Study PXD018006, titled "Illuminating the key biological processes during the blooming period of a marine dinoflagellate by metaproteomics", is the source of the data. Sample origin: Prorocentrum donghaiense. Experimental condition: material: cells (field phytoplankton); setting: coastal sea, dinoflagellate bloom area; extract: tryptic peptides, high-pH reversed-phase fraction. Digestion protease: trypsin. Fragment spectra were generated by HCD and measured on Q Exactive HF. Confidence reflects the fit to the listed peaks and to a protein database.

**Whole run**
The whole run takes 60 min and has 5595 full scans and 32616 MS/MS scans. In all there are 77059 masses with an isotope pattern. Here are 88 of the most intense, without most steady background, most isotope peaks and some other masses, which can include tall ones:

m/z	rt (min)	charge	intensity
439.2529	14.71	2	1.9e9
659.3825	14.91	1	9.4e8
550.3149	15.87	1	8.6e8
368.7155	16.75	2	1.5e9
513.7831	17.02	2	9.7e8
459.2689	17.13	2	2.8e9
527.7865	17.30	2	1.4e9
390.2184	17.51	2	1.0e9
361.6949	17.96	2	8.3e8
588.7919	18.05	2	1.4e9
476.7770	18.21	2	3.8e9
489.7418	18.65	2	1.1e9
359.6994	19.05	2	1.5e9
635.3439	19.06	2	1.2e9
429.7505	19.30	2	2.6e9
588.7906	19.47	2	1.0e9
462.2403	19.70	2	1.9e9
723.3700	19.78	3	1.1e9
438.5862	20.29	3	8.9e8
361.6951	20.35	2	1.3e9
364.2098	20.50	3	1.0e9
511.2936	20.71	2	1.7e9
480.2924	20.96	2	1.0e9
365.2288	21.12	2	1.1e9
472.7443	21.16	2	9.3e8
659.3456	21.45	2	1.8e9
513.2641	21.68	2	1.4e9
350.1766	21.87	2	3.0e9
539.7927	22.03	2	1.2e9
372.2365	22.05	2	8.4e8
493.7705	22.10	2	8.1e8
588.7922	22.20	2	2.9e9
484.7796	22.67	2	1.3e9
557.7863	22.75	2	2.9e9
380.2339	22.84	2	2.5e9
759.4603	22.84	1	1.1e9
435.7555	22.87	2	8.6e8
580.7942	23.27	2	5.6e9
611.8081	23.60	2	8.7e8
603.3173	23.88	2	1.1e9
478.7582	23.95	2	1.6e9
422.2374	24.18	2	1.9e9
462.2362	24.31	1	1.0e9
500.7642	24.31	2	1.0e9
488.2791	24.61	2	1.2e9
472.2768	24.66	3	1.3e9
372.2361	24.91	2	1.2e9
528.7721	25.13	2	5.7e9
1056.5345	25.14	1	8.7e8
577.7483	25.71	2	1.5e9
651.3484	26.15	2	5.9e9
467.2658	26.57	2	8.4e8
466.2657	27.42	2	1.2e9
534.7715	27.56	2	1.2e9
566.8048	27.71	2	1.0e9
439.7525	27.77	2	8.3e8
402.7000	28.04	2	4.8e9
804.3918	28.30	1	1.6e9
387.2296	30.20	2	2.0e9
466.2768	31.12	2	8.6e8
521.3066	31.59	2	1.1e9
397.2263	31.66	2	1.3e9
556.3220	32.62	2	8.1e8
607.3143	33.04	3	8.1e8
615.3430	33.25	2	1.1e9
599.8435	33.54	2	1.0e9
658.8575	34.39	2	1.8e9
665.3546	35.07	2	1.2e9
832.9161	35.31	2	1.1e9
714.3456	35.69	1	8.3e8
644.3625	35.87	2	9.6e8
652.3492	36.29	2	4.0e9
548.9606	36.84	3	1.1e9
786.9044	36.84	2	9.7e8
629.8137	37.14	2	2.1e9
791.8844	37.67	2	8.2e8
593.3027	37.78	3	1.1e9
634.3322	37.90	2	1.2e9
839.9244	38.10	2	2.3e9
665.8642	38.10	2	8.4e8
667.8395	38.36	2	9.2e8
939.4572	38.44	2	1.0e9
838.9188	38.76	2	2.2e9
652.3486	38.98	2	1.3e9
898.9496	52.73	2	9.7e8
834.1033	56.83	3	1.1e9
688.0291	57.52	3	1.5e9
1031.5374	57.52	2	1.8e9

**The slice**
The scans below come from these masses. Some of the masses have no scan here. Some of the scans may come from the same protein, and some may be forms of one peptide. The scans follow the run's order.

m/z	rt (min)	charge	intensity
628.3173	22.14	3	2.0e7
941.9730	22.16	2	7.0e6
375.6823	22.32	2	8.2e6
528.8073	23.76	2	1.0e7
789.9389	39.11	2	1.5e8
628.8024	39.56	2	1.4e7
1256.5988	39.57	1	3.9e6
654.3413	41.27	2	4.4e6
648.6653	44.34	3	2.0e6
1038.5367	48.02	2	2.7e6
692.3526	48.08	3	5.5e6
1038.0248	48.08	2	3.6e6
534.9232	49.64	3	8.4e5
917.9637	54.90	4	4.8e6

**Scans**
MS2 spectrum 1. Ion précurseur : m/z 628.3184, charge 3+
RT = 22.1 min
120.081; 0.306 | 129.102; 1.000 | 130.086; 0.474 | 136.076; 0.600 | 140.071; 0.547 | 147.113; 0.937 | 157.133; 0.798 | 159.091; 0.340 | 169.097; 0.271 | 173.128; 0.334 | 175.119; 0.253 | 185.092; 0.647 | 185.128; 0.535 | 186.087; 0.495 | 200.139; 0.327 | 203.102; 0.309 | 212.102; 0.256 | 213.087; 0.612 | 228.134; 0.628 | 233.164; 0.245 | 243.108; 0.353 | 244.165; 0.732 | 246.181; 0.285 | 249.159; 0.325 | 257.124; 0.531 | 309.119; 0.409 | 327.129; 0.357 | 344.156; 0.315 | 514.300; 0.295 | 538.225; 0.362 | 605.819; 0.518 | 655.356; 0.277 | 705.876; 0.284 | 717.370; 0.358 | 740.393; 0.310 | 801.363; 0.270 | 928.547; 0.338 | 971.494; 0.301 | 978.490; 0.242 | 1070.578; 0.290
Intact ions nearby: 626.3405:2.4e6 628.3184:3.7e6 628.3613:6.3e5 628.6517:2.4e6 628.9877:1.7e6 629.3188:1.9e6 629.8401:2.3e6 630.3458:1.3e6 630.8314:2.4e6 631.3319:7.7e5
Sequences that fit:
  ETNQTVWQRPEGPNVK | 0.90
Peaks accounted for:
- y1-H2O, 129.10
- y1-NH3, 130.09
- y1, 147.11
- immonium W, 159.09
- a2, 203.10
- b2-H2O, 213.09
- y2, 246.18
- b3-H2O, 327.13
- internal TNQ, 344.16
- y5, 514.30
- y10 2+, 605.82
- y11 2+, 655.36
- y12 2+, 705.88
- y7, 740.39

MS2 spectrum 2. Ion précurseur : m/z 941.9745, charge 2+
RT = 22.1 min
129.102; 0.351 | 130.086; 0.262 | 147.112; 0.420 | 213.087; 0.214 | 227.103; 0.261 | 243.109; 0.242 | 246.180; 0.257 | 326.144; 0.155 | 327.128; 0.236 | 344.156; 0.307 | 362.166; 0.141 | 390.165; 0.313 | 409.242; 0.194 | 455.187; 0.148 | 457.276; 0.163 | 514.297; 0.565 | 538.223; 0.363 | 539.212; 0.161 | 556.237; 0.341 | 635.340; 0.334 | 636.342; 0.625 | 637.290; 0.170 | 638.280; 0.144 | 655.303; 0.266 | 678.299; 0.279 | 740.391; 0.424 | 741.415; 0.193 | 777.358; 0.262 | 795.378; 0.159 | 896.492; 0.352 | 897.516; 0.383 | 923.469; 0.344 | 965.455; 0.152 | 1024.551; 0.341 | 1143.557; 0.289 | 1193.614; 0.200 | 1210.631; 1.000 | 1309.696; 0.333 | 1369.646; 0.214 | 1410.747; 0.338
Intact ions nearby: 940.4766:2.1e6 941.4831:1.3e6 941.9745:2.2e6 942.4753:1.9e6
Same neutral mass as scan 1, at another charge and at about the same time. Shared peaks include that scan's y1, y2, y5 and y7.
Sequences that fit:
  ETNQTVWQRPEGPNVK | 0.99
Peaks accounted for:
- y1-H2O, 129.10
- y1-NH3, 130.09
- y1, 147.11
- b2-H2O, 213.09
- internal PE, 227.10
- internal NQ, 243.11
- y2, 246.18
- internal TNQ-H2O, 326.14
- b3-H2O, 327.13
- internal TNQ, 344.16
- b4-H2O, 455.19
- y4, 457.28
- y5, 514.30
- b5-H2O, 556.24
- b6-H2O, 655.30
- y7, 740.39
- y8, 896.49
- y9, 1024.55
- b9, 1143.56
- y10-NH3, 1193.61
- y10, 1210.63
- y11, 1309.70
- b11, 1369.65
- y12, 1410.75

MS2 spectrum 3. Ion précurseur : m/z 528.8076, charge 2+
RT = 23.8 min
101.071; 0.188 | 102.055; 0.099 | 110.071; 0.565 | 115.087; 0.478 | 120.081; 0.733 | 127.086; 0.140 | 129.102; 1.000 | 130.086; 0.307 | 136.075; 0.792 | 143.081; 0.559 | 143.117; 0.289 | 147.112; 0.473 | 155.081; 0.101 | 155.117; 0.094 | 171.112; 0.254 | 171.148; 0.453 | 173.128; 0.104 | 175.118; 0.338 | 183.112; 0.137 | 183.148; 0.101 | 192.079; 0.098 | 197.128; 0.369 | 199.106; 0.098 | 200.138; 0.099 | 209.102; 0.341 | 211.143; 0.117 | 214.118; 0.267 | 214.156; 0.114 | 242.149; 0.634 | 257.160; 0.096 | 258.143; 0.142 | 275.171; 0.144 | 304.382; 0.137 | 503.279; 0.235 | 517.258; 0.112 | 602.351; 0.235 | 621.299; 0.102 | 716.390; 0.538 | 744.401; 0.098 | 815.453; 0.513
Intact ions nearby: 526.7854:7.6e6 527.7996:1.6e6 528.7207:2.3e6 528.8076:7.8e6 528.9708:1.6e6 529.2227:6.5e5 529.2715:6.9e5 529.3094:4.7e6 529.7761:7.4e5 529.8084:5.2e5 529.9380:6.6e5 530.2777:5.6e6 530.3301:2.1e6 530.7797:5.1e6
Sequences that fit:
  AAVVNVDIQK | 0.99
Peaks accounted for:
- immonium Q, 101.07
- a2, 115.09
- y1-H2O, 129.10
- y1-NH3, 130.09
- b2, 143.08
- y1, 147.11
- a3, 214.16
- b3, 242.15
- y2-H2O, 257.16
- y2-NH3, 258.14
- y2, 275.17
- y4, 503.28
- y5, 602.35
- y6, 716.39
- y7, 815.45

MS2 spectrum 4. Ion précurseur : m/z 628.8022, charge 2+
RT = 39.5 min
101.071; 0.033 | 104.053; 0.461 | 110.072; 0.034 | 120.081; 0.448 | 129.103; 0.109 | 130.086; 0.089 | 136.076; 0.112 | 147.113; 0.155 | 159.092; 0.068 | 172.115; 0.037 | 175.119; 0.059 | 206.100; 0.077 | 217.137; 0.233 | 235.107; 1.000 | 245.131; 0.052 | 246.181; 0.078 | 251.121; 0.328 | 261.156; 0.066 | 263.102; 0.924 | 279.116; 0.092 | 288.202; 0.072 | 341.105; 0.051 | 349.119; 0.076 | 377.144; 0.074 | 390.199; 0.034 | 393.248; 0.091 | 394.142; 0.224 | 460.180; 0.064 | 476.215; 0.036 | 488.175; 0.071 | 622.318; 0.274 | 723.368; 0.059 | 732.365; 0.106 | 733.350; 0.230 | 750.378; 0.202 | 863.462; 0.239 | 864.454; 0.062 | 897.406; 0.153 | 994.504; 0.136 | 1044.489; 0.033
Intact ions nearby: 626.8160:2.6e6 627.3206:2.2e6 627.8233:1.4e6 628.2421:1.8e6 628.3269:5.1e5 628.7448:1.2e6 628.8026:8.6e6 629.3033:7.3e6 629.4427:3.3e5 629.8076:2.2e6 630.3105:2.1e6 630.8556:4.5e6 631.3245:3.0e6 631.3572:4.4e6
Sequences that fit:
  DFMIQGGDFVK | 0.99
Peaks accounted for:
- immonium Q, 101.07
- immonium M, 104.05
- immonium F, 120.08
- y1-H2O, 129.10
- y1-NH3, 130.09
- y1, 147.11
- internal MI-CO, 217.14
- a2, 235.11
- internal MI, 245.13
- y2, 246.18
- internal FM-CO, 251.12
- b2, 263.10
- internal FM, 279.12
- internal GGDF, 377.14
- y3, 393.25
- b3, 394.14
- y6, 622.32
- y7-H2O, 732.37
- y7-NH3, 733.35
- y7, 750.38
- y8, 863.46
- y9, 994.50

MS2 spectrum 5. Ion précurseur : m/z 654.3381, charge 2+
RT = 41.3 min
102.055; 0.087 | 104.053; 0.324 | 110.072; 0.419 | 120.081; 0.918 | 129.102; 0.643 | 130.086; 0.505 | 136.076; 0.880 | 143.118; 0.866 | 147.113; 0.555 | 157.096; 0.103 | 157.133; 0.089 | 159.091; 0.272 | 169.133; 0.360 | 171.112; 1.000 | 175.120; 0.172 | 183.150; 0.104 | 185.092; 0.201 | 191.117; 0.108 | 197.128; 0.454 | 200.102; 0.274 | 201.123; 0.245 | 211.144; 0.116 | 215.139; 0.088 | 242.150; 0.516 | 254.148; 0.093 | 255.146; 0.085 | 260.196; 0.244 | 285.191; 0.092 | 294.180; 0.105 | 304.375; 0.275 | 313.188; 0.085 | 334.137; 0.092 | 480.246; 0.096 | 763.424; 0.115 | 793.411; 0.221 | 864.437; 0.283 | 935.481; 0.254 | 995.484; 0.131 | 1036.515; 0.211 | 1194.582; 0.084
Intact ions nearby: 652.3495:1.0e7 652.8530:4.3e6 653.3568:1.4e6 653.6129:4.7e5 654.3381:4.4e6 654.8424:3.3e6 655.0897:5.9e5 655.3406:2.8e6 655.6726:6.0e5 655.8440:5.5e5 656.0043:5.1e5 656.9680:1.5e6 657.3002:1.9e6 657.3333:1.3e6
Sequences that fit:
  LGAAMAAEIDAFK | 0.99
Peaks accounted for:
- immonium E, 102.06
- immonium M, 104.05
- immonium F, 120.08
- y1-H2O, 129.10
- y1-NH3, 130.09
- a2, 143.12
- y1, 147.11
- b2, 171.11
- internal GAA, 200.10
- b3, 242.15
- a4, 285.19
- y2, 294.18
- b4, 313.19
- internal DAF, 334.14
- y4, 480.25
- y7, 793.41
- y8, 864.44
- y9, 995.48
- y12, 1194.58

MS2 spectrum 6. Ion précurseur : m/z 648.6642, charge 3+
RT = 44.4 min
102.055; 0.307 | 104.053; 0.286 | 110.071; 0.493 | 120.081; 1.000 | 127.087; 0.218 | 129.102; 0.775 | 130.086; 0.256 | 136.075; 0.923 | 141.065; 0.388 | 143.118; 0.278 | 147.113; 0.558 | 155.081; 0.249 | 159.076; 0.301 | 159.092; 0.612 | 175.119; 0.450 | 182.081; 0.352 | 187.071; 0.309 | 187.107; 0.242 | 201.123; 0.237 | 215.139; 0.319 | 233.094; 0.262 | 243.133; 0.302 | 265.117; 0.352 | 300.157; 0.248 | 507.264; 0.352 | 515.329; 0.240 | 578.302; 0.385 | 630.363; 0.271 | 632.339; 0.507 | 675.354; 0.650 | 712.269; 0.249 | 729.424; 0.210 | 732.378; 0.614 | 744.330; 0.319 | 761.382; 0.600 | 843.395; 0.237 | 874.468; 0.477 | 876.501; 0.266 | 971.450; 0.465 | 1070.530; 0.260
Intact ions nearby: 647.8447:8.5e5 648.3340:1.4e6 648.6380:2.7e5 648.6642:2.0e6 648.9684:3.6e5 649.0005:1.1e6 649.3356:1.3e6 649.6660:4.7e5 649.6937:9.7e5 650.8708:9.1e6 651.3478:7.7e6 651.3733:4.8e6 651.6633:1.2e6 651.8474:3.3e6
Sequences that fit:
  YAEHGSVVAGVIEGEWLK | 0.90
Peaks accounted for:
- immonium E, 102.06
- immonium H, 110.07
- y1-H2O, 129.10
- y1-NH3, 130.09
- immonium Y, 136.08
- y1, 147.11
- immonium W, 159.09
- internal IEG, 300.16
- y9-NH3 2+, 507.26
- y5, 632.34
- b7, 744.33
- y6, 761.38
- b8, 843.40
- y7, 874.47
- b10, 971.45
- b11, 1070.53

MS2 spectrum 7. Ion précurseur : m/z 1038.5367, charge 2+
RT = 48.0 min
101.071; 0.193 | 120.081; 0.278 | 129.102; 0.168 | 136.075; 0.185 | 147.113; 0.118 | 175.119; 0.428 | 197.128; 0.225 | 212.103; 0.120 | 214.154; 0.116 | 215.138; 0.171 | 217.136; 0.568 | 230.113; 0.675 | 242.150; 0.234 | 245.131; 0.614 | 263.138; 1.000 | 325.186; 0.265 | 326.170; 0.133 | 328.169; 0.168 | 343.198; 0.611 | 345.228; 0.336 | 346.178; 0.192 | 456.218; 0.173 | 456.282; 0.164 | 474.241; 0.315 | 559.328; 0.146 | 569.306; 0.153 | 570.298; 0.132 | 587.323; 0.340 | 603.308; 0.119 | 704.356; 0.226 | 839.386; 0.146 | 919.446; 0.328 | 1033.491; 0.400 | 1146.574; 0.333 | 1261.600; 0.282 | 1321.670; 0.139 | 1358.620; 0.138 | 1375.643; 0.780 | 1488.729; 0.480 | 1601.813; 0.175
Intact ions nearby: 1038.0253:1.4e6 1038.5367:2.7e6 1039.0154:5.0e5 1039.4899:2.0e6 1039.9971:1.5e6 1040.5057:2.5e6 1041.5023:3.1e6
Sequences that fit:
  MLTQLINDLNSQTEEGIR with an M+1 precursor | 0.90
Peaks accounted for:
- immonium Q, 101.07
- y1, 175.12
- internal LT-H2O, 197.13
- internal TQ-H2O, 212.10
- internal QL-CO, 214.15
- internal LT, 215.14
- a2, 217.14
- internal TQ, 230.11
- internal QL, 242.15
- b2, 245.13
- internal LTQ-H2O, 325.19
- b3-H2O, 328.17
- internal LTQ, 343.20
- y3, 345.23
- b3, 346.18
- internal LTQL, 456.28
- b4, 474.24
- a5, 559.33
- b5-H2O, 569.31
- b5-NH3, 570.30
- b5, 587.32
- y5, 603.31
- y6, 704.36
- y8, 919.45
- y9, 1033.49
- y10, 1146.57
- y11, 1261.60
- y12-NH3, 1358.62
- y12, 1375.64
- y13, 1488.73

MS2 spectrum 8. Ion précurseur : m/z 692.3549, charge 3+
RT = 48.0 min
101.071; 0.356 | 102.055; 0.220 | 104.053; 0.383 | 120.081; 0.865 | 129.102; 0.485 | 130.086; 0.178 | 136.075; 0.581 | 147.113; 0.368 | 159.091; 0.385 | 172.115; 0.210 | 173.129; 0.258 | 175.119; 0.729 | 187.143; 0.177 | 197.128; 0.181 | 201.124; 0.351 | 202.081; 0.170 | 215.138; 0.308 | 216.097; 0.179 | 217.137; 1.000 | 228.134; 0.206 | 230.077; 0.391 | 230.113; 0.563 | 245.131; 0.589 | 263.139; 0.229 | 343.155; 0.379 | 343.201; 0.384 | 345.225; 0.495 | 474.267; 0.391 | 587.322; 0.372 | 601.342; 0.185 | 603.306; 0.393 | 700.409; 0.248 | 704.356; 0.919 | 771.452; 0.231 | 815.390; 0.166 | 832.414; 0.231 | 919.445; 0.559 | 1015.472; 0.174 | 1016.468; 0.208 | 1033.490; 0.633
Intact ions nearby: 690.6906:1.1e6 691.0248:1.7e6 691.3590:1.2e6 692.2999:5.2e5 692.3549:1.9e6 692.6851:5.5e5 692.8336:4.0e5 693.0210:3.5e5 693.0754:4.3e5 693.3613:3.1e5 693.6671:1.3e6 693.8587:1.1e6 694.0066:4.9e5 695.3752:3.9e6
Sequences that fit:
  MLTQLINDLNSQTEEGIR | 0.99
Peaks accounted for:
- immonium Q, 101.07
- immonium E, 102.06
- immonium M, 104.05
- y1, 175.12
- internal LT-CO, 187.14
- internal LT-H2O, 197.13
- internal NS, 202.08
- internal LT, 215.14
- internal SQ, 216.10
- a2, 217.14
- internal IN, 228.13
- internal ND, 230.08
- internal TQ, 230.11
- b2, 245.13
- y3, 345.23
- y4, 474.27
- b5, 587.32
- y5, 603.31
- b6, 700.41
- y6, 704.36
- y7-NH3, 815.39
- y7, 832.41
- y8, 919.45
- y9-H2O, 1015.47
- y9-NH3, 1016.47
- y9, 1033.49

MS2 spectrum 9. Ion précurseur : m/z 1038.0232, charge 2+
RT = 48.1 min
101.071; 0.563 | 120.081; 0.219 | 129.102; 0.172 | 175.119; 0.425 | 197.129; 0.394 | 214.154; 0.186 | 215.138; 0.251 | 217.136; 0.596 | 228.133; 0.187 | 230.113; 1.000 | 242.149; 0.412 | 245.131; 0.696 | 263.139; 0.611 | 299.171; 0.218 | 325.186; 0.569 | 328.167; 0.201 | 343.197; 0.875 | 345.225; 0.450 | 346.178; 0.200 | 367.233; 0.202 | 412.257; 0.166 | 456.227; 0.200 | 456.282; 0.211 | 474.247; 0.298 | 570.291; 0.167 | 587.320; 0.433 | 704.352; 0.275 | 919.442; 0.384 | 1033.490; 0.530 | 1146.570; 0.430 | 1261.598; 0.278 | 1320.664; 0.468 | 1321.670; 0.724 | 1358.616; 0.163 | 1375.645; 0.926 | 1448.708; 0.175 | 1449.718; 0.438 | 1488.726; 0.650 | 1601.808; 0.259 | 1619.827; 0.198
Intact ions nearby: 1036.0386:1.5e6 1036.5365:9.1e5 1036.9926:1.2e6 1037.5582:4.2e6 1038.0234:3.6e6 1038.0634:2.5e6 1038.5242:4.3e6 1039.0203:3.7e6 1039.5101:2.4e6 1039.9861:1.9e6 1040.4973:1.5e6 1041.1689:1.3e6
The same neutral mass as scan 8, at another charge and at about the same time. Shared peaks include scan 8's b2, b5, y1, y3, y6, y8 and y9.
Sequences that fit:
  MLTQLINDLNSQTEEGIR | 0.99
Peaks accounted for:
- immonium Q, 101.07
- y1, 175.12
- internal LT-H2O, 197.13
- internal QL-CO, 214.15
- internal LT, 215.14
- a2, 217.14
- internal IN, 228.13
- internal TQ, 230.11
- internal QL, 242.15
- b2, 245.13
- internal LTQ-H2O, 325.19
- b3-H2O, 328.17
- internal LTQ, 343.20
- y3, 345.23
- b3, 346.18
- b4-H2O, 456.23
- internal LTQL, 456.28
- b5-NH3, 570.29
- b5, 587.32
- y6, 704.35
- y8, 919.44
- y9, 1033.49
- y10, 1146.57
- y11, 1261.60
- y12-NH3, 1358.62
- y12, 1375.65
- y13, 1488.73

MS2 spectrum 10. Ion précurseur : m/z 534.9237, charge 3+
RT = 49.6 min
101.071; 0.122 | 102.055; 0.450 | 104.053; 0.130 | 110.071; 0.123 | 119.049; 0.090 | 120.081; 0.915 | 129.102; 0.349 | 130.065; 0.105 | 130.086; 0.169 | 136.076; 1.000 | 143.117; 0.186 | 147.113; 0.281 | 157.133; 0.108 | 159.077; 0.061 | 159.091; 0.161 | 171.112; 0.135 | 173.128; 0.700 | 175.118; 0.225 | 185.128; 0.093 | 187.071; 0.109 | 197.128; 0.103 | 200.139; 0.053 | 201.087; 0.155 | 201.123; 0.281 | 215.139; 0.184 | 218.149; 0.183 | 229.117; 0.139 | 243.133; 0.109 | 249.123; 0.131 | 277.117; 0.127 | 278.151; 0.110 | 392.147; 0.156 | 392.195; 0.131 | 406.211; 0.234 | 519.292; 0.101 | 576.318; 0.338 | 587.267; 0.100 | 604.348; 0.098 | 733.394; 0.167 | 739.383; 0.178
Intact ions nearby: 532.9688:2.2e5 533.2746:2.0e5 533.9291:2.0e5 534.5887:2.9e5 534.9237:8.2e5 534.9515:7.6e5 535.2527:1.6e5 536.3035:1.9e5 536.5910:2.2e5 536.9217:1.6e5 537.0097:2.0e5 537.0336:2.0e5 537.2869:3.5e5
Sequences that fit:
  SLFEDAAEYGLGMAK with an M+1 precursor | 0.99
Peaks accounted for:
- immonium E, 102.06
- immonium M, 104.05
- immonium F, 120.08
- y1-H2O, 129.10
- y1-NH3, 130.09
- immonium Y, 136.08
- internal GL-CO, 143.12
- y1, 147.11
- internal DA-CO, 159.08
- internal GL, 171.11
- a2, 173.13
- internal DA, 187.07
- y2-H2O, 200.14
- internal AE, 201.09
- b2, 201.12
- y2, 218.15
- internal FE-CO, 249.12
- internal FE, 277.12
- internal FED, 392.15
- y4, 406.21
- y5, 519.29
- y6, 576.32
- y7, 739.38

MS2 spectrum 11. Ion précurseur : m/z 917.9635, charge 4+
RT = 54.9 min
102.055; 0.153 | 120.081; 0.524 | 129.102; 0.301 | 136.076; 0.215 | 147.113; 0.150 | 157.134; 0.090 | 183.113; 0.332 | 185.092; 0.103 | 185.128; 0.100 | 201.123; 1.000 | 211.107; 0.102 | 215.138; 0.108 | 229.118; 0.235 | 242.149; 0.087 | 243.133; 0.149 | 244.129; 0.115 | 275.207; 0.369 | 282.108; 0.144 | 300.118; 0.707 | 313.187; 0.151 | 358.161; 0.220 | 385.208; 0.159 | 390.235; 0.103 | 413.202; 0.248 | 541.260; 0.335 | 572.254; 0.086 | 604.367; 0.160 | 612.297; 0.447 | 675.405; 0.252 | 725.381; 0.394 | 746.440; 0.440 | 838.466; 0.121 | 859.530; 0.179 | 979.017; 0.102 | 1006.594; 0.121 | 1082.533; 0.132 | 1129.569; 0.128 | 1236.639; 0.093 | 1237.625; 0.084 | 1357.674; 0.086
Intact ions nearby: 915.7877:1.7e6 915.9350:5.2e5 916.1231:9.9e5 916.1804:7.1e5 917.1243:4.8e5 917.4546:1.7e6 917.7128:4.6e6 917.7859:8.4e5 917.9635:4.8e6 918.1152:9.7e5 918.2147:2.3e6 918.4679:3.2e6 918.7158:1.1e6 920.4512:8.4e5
Sequences that fit:
  EM[Oxidation]PPDLQAILDGIDADGSGKIDYTEFLAATLDKK with an M+2 precursor | 0.65
  EMP[Oxidation]PDLQAILDGIDADGSGKIDYTEFLAATLDKK with an M+2 precursor | 0.10
  EMPP[Oxidation]DLQAILDGIDADGSGKIDYTEFLAATLDKK with an M+2 precursor | 0.10
Peaks accounted for (best match):
- a1, 102.06
- immonium F, 120.08
- y1-H2O, 129.10
- immonium Y, 136.08
- y1, 147.11
- internal AAT, 244.13
- y2, 275.21
- internal LQA, 313.19
- y3, 390.24
- y5, 604.37
- y6, 675.41
- y7, 746.44
- y8, 859.53
- y18 2+, 979.02
- y9, 1006.59
- y21 2+, 1129.57

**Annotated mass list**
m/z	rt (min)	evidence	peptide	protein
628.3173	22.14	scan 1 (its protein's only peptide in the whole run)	ETNQTVWQRPEGPNVK	WW domain-containing protein (A0ABN9Q7P7) (rests on one peptide)
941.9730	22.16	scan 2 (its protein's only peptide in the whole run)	ETNQTVWQRPEGPNVK	WW domain-containing protein (A0ABN9Q7P7) (rests on one peptide)
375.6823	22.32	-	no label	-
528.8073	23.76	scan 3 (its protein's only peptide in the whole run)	AAVVNVDIQK	Isochorismatase-like domain-containing protein (A0ABN9QXW2) (rests on one peptide)
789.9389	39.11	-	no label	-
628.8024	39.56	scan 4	DFMIQGGDFVK	peptidylprolyl isomerase (A0ABN9PTU8)
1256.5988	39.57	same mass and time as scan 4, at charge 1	DFMIQGGDFVK	peptidylprolyl isomerase (A0ABN9PTU8)
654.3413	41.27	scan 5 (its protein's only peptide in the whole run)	LGAAMAAEIDAFK	PH domain-containing protein (A0ABN9R586) (rests on one peptide)
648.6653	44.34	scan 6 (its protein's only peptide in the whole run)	YAEHGSVVAGVIEGEWLK	Fanconi-associated nuclease (A0ABN9XK70) (rests on one peptide)
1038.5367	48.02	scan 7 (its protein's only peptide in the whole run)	MLTQLINDLNSQTEEGIR with an M+1 precursor	U-box domain-containing protein (A0ABN9X6T9) (rests on one peptide)
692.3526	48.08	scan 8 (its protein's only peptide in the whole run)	MLTQLINDLNSQTEEGIR	U-box domain-containing protein (A0ABN9X6T9) (rests on one peptide)
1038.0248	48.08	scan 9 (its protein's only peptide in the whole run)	MLTQLINDLNSQTEEGIR	U-box domain-containing protein (A0ABN9X6T9) (rests on one peptide)
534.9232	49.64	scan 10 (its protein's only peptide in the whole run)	SLFEDAAEYGLGMAK with an M+1 precursor	Uncharacterized protein (A0ABN9SMB1) (rests on one peptide)
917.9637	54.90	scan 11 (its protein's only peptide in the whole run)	EM[Oxidation]PPDLQAILDGIDADGSGKIDYTEFLAATLDKK with an M+2 precursor (site uncertain)	Calmodulin (A0ABN9R383) (rests on one peptide)